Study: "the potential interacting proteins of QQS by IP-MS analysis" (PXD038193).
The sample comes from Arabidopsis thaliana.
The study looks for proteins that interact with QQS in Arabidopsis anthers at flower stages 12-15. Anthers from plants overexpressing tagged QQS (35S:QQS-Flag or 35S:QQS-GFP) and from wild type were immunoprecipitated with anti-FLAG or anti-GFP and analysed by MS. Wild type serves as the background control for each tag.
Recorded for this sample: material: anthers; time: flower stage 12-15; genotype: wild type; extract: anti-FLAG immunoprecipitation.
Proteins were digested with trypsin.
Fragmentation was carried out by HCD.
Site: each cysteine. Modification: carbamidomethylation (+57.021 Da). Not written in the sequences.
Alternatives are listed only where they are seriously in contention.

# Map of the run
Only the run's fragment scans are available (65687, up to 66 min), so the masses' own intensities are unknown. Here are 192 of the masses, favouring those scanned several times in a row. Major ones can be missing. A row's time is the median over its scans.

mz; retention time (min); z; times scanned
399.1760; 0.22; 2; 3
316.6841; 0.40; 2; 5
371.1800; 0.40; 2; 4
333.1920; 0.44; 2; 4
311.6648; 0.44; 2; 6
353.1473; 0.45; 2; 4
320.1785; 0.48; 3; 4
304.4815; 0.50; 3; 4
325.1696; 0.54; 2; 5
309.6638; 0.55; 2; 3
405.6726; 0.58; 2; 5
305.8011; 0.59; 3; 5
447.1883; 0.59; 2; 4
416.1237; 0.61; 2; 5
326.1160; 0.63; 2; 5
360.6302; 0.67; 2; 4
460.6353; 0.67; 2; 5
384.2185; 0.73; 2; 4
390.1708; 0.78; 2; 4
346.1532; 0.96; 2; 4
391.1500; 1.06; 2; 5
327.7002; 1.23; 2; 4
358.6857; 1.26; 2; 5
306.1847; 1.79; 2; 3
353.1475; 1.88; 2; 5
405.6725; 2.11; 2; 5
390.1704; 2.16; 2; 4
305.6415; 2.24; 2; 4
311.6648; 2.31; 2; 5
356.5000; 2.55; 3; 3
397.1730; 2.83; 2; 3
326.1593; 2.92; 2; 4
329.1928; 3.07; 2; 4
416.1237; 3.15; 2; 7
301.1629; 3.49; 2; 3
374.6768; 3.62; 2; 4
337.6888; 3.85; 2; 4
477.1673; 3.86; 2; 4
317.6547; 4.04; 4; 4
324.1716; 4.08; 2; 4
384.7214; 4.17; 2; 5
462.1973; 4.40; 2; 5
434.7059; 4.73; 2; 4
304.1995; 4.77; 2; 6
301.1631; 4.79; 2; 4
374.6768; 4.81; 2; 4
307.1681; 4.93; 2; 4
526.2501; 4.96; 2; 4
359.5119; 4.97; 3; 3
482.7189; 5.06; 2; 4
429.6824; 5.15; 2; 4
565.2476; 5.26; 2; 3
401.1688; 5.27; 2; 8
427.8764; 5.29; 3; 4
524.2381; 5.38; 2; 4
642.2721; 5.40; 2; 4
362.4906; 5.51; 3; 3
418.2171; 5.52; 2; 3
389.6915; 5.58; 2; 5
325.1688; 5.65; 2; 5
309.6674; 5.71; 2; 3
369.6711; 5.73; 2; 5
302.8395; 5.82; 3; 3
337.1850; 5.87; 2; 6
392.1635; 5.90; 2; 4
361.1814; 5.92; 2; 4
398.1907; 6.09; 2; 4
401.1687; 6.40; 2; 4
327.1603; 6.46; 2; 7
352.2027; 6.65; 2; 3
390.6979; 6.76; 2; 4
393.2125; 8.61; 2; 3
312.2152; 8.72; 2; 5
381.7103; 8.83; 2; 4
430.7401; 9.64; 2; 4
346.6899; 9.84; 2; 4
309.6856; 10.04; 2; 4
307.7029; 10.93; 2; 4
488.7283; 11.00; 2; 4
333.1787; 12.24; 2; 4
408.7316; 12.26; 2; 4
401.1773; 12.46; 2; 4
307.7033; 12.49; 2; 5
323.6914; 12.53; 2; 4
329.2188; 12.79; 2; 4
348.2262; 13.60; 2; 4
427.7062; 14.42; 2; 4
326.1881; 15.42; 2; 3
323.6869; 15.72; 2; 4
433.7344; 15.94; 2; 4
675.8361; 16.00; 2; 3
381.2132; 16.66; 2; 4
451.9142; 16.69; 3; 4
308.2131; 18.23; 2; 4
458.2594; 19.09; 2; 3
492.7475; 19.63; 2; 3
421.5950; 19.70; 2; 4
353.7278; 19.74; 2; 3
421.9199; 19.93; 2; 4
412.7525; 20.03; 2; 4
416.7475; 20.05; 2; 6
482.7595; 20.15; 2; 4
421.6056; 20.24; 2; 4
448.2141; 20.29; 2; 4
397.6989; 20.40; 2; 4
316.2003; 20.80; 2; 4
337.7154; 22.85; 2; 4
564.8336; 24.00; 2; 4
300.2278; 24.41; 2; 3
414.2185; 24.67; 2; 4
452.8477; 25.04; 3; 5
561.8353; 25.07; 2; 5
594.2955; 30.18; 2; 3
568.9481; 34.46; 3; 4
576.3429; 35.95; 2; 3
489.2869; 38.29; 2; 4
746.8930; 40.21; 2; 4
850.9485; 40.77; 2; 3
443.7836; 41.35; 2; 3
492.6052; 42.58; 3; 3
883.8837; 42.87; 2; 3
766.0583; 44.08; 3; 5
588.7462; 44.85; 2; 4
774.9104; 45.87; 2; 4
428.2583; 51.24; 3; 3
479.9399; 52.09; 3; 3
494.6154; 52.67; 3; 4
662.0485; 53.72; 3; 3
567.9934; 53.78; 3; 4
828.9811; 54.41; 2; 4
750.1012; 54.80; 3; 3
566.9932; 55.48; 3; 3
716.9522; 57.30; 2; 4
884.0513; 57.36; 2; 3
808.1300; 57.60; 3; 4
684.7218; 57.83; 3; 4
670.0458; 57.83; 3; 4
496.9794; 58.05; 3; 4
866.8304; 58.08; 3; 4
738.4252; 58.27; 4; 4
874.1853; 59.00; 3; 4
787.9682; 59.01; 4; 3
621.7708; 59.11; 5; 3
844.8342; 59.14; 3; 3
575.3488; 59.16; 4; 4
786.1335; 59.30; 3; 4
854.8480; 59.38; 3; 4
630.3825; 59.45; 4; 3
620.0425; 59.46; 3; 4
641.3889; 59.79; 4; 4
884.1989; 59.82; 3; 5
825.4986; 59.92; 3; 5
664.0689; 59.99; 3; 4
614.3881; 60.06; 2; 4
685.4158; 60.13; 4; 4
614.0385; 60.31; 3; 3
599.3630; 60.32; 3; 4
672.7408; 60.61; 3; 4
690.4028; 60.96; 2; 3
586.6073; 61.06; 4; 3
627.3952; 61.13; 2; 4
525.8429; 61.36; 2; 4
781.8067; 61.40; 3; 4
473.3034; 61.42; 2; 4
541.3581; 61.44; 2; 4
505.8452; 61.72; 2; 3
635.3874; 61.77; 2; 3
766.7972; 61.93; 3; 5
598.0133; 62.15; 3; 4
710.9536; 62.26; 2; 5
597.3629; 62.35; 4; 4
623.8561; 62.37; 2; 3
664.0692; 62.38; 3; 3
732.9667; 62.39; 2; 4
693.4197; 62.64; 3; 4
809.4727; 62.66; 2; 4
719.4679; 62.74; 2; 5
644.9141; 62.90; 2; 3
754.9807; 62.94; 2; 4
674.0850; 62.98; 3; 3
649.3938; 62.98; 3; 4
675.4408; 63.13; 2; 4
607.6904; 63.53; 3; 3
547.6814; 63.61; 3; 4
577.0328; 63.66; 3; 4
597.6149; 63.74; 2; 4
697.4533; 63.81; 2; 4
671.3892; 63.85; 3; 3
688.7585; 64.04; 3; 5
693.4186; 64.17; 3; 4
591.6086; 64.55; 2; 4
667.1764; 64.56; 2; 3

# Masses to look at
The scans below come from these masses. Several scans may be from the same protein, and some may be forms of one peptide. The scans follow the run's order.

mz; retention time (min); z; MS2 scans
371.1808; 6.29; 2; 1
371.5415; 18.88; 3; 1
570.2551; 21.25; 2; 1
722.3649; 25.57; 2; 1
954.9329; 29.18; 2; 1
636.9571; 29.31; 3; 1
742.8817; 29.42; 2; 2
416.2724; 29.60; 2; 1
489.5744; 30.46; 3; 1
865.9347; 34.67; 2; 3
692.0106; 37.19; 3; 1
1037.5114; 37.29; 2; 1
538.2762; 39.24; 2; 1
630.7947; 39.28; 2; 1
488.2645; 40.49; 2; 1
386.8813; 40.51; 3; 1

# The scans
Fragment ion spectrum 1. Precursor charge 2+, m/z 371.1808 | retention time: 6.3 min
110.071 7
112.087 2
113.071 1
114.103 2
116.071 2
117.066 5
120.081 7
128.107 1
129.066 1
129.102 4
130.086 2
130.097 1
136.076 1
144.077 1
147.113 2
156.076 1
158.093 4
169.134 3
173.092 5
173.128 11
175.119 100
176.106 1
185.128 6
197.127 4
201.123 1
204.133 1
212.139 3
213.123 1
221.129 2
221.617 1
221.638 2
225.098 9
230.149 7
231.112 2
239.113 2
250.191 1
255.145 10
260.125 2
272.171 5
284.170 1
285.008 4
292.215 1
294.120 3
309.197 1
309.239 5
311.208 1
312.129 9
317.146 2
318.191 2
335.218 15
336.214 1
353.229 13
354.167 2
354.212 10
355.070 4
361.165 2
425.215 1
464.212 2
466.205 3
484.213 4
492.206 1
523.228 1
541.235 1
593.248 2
Assignments: none made
Proposed peptide: unassigned

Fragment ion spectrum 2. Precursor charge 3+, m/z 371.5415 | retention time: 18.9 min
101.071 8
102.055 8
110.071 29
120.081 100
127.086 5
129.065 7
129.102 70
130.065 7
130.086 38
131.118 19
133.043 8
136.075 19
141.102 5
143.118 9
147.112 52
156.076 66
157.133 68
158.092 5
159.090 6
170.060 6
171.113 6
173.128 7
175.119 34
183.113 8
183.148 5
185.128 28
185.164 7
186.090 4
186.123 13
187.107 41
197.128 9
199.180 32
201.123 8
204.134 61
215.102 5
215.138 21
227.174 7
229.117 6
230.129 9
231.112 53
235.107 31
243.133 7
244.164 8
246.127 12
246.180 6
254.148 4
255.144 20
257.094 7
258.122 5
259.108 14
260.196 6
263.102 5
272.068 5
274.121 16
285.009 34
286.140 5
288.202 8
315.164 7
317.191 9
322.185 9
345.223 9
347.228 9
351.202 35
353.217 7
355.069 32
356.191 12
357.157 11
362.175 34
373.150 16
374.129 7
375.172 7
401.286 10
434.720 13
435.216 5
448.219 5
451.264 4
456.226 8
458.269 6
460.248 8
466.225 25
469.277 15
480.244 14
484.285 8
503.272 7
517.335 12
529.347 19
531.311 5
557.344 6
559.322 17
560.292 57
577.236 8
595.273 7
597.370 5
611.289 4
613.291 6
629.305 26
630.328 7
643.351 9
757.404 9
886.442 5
Assignments: y1-H2O 129.10, y1 147.11, y1-NH3 130.09, a2 199.18, immonium H 110.07, y7-H2O^2 434.72, y3 347.23, y6 757.40, y4 484.29, immonium C(cam) 133.04, immonium E 102.06, b2 227.17, y2 246.18, y5 597.37, y7 886.44, y7-NH3^2 435.22
Proposed peptide: LLECIHTVK
Confidence in the match: 90%

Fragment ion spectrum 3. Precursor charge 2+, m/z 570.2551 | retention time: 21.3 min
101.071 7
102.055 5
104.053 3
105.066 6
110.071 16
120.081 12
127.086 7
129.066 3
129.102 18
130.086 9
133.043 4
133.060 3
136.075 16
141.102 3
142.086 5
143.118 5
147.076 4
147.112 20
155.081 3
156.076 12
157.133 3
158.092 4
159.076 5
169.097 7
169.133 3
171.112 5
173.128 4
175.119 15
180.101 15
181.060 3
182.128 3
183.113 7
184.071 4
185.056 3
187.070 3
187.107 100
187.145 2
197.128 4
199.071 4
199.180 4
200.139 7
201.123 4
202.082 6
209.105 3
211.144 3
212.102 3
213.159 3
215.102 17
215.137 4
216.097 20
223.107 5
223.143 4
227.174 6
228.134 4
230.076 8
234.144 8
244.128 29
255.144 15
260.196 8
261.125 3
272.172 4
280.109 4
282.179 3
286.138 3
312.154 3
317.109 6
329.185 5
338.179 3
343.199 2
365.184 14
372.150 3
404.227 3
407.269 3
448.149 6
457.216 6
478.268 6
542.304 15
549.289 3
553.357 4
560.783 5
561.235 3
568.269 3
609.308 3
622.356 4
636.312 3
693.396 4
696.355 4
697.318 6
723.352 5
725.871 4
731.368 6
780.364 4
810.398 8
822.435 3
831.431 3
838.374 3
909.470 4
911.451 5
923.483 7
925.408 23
Assignments: a2 187.11, y8 925.41, y1 147.11, y1-H2O 129.10, b2 215.10, y3 365.18, y1-NH3 130.09, y2 234.14, int. SDNM 448.15, y4 478.27, y6 723.35, y7 838.37, y5 609.31, immonium M 104.05
Proposed peptide: DVSDNMIMSK
Confidence in the match: 99%
Probably co-isolated: NDSEASQFLK, charge 2, m/z 569.77; its peaks: b2 230.08, y2 260.20, b3 317.11, y5 622.36, y6 693.40, y7 822.44, y8 909.47

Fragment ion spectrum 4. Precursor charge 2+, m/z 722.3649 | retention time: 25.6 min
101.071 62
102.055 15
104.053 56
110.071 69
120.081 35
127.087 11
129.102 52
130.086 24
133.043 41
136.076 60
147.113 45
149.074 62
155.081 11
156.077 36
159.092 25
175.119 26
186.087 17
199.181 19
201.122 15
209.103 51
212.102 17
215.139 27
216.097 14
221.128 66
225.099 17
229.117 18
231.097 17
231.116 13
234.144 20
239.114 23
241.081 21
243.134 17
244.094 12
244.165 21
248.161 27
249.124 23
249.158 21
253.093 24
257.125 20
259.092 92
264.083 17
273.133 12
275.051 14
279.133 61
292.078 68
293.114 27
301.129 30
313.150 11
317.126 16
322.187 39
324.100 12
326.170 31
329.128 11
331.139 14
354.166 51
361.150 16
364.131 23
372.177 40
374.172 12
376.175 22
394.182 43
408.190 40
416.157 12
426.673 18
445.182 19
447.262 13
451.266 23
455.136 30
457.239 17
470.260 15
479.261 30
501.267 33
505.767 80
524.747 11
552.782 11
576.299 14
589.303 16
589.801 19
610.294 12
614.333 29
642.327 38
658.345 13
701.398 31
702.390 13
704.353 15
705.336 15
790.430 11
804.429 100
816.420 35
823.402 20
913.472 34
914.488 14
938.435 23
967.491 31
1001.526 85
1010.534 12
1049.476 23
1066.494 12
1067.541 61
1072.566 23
Assignments: b2 259.09, y9 1001.53, y1-H2O 129.10, b3-H2O 354.17, y1 147.11, b3 372.18, y9^2 501.27, y1-NH3 130.09, y10 1072.57, b2-H2O 241.08, y2 234.14, a2 231.10, a1 102.06, y5 576.30, y7 790.43
Proposed peptide: EEIAPNTLENVSK
Confidence in the match: 90%

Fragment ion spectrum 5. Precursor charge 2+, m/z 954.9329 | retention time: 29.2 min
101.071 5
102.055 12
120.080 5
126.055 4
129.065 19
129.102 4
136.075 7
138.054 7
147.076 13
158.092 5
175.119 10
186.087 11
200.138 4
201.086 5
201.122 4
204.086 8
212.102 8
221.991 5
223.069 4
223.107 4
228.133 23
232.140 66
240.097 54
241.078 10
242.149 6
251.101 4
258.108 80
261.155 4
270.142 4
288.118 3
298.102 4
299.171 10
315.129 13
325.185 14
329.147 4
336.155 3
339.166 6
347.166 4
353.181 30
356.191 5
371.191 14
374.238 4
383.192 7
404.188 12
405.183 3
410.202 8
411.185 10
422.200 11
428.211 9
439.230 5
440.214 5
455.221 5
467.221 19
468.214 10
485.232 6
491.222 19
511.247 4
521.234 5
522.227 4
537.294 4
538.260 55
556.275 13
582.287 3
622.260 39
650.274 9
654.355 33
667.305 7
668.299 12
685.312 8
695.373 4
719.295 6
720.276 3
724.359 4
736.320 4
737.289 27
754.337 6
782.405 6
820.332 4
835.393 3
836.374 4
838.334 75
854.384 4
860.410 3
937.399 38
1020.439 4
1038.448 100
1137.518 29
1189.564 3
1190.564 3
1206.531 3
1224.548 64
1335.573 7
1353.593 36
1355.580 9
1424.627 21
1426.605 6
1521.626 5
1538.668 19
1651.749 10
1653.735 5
Assignments: y10 1038.45, b2 258.11, y8 838.33, y2 232.14, y12 1224.55, b5-H2O 538.26, b2-H2O 240.10, y6 622.26, y9 937.40, y13 1353.59, b3-H2O 353.18, y11 1137.52, y7 737.29, int. LN 228.13, y14 1424.63, b4-H2O 467.22, y5 491.22, y15 1538.67, b3 371.19, b5 556.28, int. NAE 315.13, y4 404.19, a1 102.06, int. NA 186.09, y1 175.12, b2-NH3 241.08, int. LNA 299.17, y16 1651.75, int. LNAE 428.21, b6 685.31, b6-H2O 667.31, y13-H2O 1335.57, int. QL 242.15, b4 485.23, b7-H2O 754.34, int. QLN 356.19, immonium Q 101.07, y1-NH3 158.09, int. AE 201.09, b8-NH3 854.38, y10-H2O 1020.44, int. VT 201.12, int. LN-CO 200.14, y3 347.17, y12-H2O 1206.53, int. AES 288.12
Proposed peptide: EQLNAESVTVTDMSGDGR
Confidence in the match: 99%

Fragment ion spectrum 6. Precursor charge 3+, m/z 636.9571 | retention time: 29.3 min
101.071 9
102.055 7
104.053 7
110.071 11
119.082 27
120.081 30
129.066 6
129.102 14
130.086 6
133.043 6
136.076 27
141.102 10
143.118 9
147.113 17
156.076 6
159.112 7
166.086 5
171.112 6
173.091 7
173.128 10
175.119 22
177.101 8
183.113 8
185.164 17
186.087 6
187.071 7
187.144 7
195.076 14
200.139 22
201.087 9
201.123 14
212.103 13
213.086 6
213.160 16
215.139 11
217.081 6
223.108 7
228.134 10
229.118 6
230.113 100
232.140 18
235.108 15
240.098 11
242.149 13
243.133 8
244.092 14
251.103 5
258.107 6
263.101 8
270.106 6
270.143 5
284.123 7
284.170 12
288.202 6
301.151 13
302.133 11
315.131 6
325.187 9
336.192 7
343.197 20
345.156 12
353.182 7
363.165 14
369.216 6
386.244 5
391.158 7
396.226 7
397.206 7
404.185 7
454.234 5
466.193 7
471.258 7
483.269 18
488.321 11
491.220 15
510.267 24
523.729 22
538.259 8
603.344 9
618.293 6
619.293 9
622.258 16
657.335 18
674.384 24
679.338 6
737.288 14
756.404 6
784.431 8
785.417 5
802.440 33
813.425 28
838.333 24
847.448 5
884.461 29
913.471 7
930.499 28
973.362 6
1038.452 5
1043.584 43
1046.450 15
The same neutral mass as scan 5, in a different charge state and at about the same time. Shared peaks include scan 5's y1, y2, y4, y5, y6, y7, y8 and y10.
Assignments: a2 230.11, y8 838.33, y1 175.12, a3 343.20, y2 232.14, y6 622.26, y5 491.22, y7 737.29, b2-H2O 240.10, immonium Q 101.07, b5-H2O 538.26, immonium M 104.05, a1 102.06, b3-H2O 353.18, y4 404.19, b2 258.11, int. NAE 315.13, y10 1038.45
Proposed peptide: EQLNAESVTVTDMSGDGR
Confidence in the match: 99%
Probably co-isolated: ADGFAGVFPEHK, charge 2, m/z 637.81; its peaks: y1 147.11, b2 187.07, b3 244.09, y2 284.17, b4 391.16, y4 510.27, y5 657.34, y6 756.40, y7 813.43, y8 884.46

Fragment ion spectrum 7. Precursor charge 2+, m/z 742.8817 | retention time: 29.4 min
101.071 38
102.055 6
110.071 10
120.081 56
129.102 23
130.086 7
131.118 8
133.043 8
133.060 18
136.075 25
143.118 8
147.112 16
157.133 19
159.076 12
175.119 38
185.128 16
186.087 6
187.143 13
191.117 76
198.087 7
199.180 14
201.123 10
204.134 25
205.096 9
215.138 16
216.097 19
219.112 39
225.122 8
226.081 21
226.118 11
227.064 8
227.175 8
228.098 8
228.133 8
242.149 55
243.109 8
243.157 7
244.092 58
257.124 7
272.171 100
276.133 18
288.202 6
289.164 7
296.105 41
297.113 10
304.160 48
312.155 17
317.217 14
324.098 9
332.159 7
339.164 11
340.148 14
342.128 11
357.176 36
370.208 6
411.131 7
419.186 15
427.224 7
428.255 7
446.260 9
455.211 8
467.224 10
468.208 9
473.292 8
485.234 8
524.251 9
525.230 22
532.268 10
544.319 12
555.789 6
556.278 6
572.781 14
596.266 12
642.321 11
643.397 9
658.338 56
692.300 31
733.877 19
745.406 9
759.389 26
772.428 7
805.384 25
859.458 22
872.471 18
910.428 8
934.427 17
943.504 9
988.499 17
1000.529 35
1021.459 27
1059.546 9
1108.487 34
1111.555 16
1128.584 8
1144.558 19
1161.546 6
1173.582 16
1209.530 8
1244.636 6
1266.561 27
Assignments: b2 244.09, y6 658.34, int. GAL 242.15, a1 101.07, b3 357.18, y10 1000.53, y7 759.39, y2 204.13, y1-H2O 129.10, b5-NH3 525.23, b2-H2O 226.08, a2 216.10, prec-H2O^2 733.88, y8 872.47, y11-NH3 1111.56, y1 147.11, b3-NH3 340.15, y3 317.22, b6-NH3 596.27, int. PDE 342.13, b3-H2O 339.16, b4-H2O 467.22, y4 446.26, b4-NH3 468.21, y9 943.50, int. PDEI 455.21, y11 1128.58, b2-NH3 227.06, b4 485.23, int. QGA 257.12, y1-NH3 130.09, int. IQGA 370.21, y11-H2O^2 555.79, immonium E 102.06, y11-NH3^2 556.28
Proposed peptide: QDIQGALTPDEIGK
Confidence in the match: 99%

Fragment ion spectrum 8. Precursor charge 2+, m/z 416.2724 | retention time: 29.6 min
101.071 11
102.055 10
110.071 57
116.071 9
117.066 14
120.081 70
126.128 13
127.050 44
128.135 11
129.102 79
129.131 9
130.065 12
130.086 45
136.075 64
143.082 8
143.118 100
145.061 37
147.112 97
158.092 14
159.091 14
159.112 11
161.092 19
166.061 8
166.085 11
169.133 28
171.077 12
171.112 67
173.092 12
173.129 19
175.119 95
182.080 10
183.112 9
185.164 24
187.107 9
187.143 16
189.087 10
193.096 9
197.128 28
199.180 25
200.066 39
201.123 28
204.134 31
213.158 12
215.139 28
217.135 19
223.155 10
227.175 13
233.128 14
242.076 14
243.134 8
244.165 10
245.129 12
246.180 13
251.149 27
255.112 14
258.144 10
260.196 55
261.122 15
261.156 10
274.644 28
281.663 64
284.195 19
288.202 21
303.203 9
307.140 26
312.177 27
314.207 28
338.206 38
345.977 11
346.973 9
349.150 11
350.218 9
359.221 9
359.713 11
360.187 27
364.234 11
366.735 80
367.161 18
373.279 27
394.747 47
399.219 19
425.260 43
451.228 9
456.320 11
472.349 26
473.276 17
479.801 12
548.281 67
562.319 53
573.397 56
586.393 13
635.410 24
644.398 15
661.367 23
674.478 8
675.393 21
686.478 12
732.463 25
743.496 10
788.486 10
Assignments: y1 147.11, y1-H2O 129.10, y5 573.40, y2 260.20, y1-NH3 130.09, b2-H2O 127.05, b2 145.06, y3 373.28, y4 472.35, a2 117.07, y6 686.48, y7 743.50, b3 258.14
Proposed peptide: SGITVILK selected as M+1
Confidence in the match: 90%

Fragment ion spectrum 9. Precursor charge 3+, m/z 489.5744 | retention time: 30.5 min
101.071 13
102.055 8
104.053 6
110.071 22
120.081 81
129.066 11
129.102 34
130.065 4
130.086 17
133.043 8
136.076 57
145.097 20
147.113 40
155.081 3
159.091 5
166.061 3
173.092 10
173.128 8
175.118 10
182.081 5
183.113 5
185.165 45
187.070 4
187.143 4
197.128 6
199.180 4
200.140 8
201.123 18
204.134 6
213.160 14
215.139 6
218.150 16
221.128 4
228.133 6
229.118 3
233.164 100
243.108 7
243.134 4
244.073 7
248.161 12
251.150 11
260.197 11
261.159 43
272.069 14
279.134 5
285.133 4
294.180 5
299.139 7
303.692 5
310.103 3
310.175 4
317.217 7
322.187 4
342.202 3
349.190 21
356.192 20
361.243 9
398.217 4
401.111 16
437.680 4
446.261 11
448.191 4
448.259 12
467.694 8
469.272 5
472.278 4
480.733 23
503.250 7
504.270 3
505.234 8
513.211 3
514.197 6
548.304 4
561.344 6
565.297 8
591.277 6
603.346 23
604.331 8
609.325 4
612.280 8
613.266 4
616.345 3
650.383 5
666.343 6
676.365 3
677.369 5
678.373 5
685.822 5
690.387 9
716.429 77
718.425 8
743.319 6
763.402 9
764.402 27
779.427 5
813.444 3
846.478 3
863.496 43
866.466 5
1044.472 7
Assignments: immonium F 120.08, immonium Y 136.08, y1 147.11, y1-H2O 129.10, immonium H 110.07, a2 145.10, y1-NH3 130.09, y4 446.26, y2 260.20, b2 173.09, immonium C(cam) 133.04, immonium E 102.06, y9 1044.47, y6 666.34, y10^2 591.28, int. LHF 398.22, int. ALH 322.19, y5 609.33, b2-H2O 155.08
Proposed peptide: TALHFACGYGELK
Confidence in the match: 99%

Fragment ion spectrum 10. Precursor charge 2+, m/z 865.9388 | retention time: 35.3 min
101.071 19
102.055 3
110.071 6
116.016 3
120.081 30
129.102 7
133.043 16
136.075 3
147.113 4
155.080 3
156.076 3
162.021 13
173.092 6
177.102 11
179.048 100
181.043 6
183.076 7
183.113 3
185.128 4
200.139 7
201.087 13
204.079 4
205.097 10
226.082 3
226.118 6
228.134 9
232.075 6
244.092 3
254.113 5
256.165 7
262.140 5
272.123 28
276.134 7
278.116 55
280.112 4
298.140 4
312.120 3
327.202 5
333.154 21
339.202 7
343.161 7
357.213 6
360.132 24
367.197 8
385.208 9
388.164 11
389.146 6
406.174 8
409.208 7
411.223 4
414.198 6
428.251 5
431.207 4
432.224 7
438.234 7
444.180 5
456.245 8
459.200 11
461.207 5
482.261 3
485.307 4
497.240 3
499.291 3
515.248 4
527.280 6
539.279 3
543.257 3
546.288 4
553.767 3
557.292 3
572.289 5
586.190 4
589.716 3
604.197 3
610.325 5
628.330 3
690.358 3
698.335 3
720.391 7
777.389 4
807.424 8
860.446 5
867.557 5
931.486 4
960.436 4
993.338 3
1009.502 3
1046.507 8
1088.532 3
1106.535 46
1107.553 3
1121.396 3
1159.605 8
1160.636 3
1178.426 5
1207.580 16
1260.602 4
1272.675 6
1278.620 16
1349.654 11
Assignments: b3 360.13, immonium Q 101.07, a1 133.04, b4 459.20, y11 1046.51, y12 1159.61, y1-H2O 129.10, y13 1272.68, b2 232.08, b5 572.29, y2 262.14, y9 860.45, y1 147.11, y11-NH3^2 515.25, y5 546.29, y10 931.49, a2 204.08, a4 431.21, y6-NH3 628.33
Proposed peptide: CAQVLIDAGASVNAVDK
Confidence in the match: 90%

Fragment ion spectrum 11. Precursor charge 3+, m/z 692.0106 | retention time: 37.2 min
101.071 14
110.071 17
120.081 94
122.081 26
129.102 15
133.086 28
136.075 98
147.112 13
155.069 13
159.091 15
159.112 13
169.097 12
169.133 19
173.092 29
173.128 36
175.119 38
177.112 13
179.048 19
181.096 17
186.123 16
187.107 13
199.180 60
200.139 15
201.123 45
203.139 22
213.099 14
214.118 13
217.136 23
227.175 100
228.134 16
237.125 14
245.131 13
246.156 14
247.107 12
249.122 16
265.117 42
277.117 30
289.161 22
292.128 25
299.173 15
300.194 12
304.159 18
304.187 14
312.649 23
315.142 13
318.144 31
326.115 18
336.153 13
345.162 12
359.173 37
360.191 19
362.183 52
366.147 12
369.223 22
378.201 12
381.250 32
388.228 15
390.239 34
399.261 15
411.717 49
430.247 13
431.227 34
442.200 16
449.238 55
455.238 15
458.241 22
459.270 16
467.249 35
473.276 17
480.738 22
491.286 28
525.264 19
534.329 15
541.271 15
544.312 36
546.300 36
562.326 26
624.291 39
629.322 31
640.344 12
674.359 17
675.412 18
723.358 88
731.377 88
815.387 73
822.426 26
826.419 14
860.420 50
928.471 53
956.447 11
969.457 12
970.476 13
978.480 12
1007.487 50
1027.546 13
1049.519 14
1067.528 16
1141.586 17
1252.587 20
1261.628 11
Assignments: immonium F 120.08, y7 731.38, b6 723.36, b6^2 362.18, y9 1007.49, y8 860.42, b7^2 411.72, b5 624.29, y1 175.12, y5 546.30, b7 822.43, b5^2 312.65, y2 289.16, y12 1252.59, b10-H2O^2 525.26, y6 674.36, immonium H 110.07, b10 1067.53, y4 459.27, y3 388.23, immonium Q 101.07, b10-H2O 1049.52, b9-H2O 978.48
Proposed peptide: HVCINVVSSAFEGQSAVNR
Confidence in the match: 99%

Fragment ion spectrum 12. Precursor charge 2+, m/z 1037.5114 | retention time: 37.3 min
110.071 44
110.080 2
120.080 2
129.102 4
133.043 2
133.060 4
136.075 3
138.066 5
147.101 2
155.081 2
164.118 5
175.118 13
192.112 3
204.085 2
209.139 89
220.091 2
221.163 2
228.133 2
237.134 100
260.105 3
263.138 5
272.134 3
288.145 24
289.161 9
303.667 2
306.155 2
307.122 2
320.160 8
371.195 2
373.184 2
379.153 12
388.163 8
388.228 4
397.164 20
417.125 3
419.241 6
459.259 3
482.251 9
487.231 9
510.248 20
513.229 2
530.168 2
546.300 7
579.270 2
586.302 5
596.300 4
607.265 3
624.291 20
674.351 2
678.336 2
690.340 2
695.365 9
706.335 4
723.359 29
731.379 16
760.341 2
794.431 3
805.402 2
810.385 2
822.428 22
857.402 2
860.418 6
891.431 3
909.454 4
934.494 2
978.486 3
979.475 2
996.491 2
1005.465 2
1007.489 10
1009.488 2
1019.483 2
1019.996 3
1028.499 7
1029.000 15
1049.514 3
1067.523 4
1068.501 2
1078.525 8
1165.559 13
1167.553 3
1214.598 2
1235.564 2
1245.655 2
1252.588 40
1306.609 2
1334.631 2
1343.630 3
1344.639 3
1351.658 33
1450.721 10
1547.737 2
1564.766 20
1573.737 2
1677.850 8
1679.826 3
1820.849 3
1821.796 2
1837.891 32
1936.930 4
The same neutral mass as scan 11, in a different charge state and at about the same time. Recurring here: scan 11's y2, y3, y5, y6, y7, y8, y9 and y12.
Assignments: b2 237.13, a2 209.14, immonium H 110.07, y12 1252.59, y13 1351.66, y17 1837.89, b6 723.36, b7 822.43, b5 624.29, y15 1564.77, b4 510.25, b3 397.16, y7 731.38, prec-NH3^2 1029.00, y1 175.12, y11 1165.56, b3-H2O 379.15, y14 1450.72, y9 1007.49, a6 695.37, y2 289.16, int. VCIN 487.23, a4 482.25, y10 1078.53, int. CIN 388.16, y16 1677.85, y5 546.30, prec-H2O^2 1028.50, y8 860.42, b8 909.45, y3 388.23, b10 1067.52, y18 1936.93, b6-NH3 706.34, b5-NH3 607.27, b12 isotope 1344.64, a7 794.43, b9-H2O 978.49, y17-NH3 1820.85, int. VC 260.11, b10-H2O 1049.51, y2-NH3 272.13, b12 1343.63, y12-NH3 1235.56, b9 996.49, b7-NH3 805.40, immonium F 120.08, b11 1214.60, immonium C(cam) 133.04, y15-NH3 1547.74, y6 674.35, y13-NH3 1334.63, b9-NH3 979.48, int. IN 228.13
Proposed peptide: HVCINVVSSAFEGQSAVNR
Confidence in the match: 99%

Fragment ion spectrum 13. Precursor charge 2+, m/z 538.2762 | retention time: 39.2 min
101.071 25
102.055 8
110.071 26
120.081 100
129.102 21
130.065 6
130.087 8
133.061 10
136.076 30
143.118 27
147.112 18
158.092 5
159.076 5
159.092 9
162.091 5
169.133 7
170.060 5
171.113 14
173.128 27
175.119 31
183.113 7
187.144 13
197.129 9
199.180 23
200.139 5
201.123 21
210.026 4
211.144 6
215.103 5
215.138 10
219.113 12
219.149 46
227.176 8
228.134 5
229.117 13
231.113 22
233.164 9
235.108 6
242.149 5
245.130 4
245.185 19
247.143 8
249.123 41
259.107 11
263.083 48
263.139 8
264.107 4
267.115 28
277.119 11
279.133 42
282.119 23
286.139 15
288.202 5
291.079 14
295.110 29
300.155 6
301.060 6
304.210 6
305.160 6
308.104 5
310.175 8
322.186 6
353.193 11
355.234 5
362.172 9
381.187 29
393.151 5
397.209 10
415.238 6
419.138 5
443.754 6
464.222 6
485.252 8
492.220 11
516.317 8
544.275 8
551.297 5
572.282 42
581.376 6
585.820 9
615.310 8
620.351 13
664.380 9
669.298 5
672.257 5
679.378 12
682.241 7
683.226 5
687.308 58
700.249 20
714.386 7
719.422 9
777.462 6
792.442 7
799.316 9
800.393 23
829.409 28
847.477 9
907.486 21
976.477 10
Assignments: immonium F 120.08, a2 219.15, immonium Y 136.08, y7 829.41, y1-H2O 129.10, y1 147.11, int. DVA 286.14, y3 397.21, y8 976.48, b3 362.17, y5 615.31, b2 247.14, y4 544.28, y1-NH3 130.09, y2 310.18, y6 714.39
Proposed peptide: VFDVAFSYK
Confidence in the match: 99%

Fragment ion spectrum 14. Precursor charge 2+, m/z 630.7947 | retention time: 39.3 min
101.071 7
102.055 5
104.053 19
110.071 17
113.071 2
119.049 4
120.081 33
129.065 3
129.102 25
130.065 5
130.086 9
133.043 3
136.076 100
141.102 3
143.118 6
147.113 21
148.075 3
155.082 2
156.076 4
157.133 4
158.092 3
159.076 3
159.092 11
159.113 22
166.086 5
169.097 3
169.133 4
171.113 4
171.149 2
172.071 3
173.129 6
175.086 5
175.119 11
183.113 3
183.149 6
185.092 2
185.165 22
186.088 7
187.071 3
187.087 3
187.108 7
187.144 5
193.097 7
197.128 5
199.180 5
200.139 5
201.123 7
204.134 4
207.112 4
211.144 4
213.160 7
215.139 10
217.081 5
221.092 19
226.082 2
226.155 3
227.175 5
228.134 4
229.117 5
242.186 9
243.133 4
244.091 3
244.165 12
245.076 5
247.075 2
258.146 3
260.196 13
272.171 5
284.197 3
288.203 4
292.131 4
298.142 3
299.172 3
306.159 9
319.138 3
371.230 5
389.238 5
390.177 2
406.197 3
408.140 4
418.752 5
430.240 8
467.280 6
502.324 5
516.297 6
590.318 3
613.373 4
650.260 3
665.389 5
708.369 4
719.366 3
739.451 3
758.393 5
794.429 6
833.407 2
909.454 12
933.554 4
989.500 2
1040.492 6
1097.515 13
Assignments: immonium Y 136.08, y1-H2O 129.10, y1 147.11, immonium M 104.05, b2 221.09, y2 260.20, y9 1097.52, y7 909.45, y1-NH3 130.09, y2-H2O 242.19, a2 193.10, y8 1040.49, y6 794.43, y5 665.39, y3-H2O 371.23, y3 389.24, immonium E 102.06, y4 502.32, int. DEY 408.14, int. EYL 406.20
Proposed peptide: YGMDEYLEIK
Confidence in the match: 99%

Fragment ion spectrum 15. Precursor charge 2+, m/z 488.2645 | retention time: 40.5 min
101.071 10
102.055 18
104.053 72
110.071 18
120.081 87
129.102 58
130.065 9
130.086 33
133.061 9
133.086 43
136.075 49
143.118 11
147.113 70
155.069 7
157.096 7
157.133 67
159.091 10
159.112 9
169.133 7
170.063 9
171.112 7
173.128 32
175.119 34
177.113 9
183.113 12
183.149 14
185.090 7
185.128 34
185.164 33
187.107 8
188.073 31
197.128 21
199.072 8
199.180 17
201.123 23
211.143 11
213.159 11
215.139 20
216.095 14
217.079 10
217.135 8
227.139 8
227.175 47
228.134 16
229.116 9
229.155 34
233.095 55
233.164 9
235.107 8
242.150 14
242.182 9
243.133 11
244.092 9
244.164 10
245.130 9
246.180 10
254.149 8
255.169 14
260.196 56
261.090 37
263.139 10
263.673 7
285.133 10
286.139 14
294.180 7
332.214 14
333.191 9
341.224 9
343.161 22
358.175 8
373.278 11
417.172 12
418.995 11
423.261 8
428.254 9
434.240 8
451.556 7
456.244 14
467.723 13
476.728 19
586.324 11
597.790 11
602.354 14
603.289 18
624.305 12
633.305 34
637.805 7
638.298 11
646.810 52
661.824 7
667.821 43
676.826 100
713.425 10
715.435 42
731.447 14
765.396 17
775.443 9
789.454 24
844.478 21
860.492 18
Assignments: immonium M 104.05, y1 147.11, y1-H2O 129.10, y2 260.20, a2 233.10, y6 715.44, b2 261.09, y1-NH3 130.09, int. LDN 343.16, y7 844.48, immonium E 102.06, int. LDNL 456.24, y5 602.35, y3 373.28, y4^2 244.16
Proposed peptide: MELDNLLK
Confidence in the match: 98%

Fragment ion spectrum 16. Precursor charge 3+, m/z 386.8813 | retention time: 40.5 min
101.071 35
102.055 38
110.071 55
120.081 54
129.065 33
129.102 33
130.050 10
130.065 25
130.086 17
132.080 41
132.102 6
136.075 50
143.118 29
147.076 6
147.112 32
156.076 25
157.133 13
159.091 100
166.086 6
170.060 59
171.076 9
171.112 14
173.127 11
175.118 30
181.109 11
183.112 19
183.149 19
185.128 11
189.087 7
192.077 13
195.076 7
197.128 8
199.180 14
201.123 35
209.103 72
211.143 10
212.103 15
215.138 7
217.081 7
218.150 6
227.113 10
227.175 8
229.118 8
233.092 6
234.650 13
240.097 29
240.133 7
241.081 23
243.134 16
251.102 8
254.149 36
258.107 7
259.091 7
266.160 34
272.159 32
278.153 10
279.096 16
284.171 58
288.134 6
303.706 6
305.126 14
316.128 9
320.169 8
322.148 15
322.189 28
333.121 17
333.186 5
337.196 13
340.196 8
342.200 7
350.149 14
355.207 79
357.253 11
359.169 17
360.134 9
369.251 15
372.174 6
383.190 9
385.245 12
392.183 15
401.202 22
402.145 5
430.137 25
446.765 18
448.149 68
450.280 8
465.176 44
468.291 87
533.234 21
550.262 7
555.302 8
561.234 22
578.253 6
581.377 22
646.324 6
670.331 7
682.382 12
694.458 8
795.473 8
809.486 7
Assignments: immonium W 159.09, y4 468.29, y3 355.21, y2 284.17, immonium H 110.07, immonium Y 136.08, b3 465.18, y2-H2O 266.16, y1-H2O 129.10, y1 147.11, int. IAH 322.19, y5 581.38, y1-NH3 130.09, int. YDL 392.18, b2 350.15, y3-H2O 337.20, y4^2 234.65, y4-H2O 450.28, y6 694.46, int. DLL 342.20, y7 809.49
Proposed peptide: WYDLLIAHK
Confidence in the match: 99%

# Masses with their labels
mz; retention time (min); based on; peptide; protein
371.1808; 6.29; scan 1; unlabelled; -
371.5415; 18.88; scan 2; LLECIHTVK; ARM repeat superfamily protein (F4IVJ8)
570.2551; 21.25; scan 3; DVSDNMIMSK; ALDH5F1
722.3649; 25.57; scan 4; EEIAPNTLENVSK; ARM repeat superfamily protein (F4IVJ8)
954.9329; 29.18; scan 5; EQLNAESVTVTDMSGDGR; BOLA4
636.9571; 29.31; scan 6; EQLNAESVTVTDMSGDGR; BOLA4
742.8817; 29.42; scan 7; QDIQGALTPDEIGK; ARL2
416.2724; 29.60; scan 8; SGITVILK selected as M+1; ADG2
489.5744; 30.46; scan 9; TALHFACGYGELK; AKR2A
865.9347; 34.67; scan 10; CAQVLIDAGASVNAVDK; AKR2A
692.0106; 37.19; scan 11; HVCINVVSSAFEGQSAVNR; BOLA4
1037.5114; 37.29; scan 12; HVCINVVSSAFEGQSAVNR; BOLA4
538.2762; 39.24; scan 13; VFDVAFSYK; LACS5
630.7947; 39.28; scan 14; YGMDEYLEIK; ALDH5F1
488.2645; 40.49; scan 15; MELDNLLK; ARL2
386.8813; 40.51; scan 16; WYDLLIAHK; ALDH5F1

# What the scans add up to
- Scans 2 and 4: 2 peptides of ARM repeat superfamily protein (At2g26780, F4IVJ8). These scans cover residues 121-133 and 1752-1760 of its 1826 residues.
- Scans 3, 14 and 16: 3 peptides of Succinate-semialdehyde dehydrogenase, mitochondrial (ALDH5F1, Q9SAK4). These scans cover residues 121-129, 417-426 and 509-518 of its 528 residues.
- Scans 5, 6, 11 and 12: 2 peptides of Protein BOLA4, chloroplastic/mitochondrial (BOLA4, Q9LF68). These scans cover residues 111-147 of its 177 residues.
- Scans 7 and 15: 2 peptides of ADP-ribosylation factor-like protein 2 (ARL2, Q9ZPX1). These scans cover residues 104-111 and 127-140 of its 185 residues.
- Scans 9 and 10: 2 peptides of Ankyrin repeat domain-containing protein 2A (AKR2A, Q9SAR5). These scans cover residues 253-282 of its 342 residues.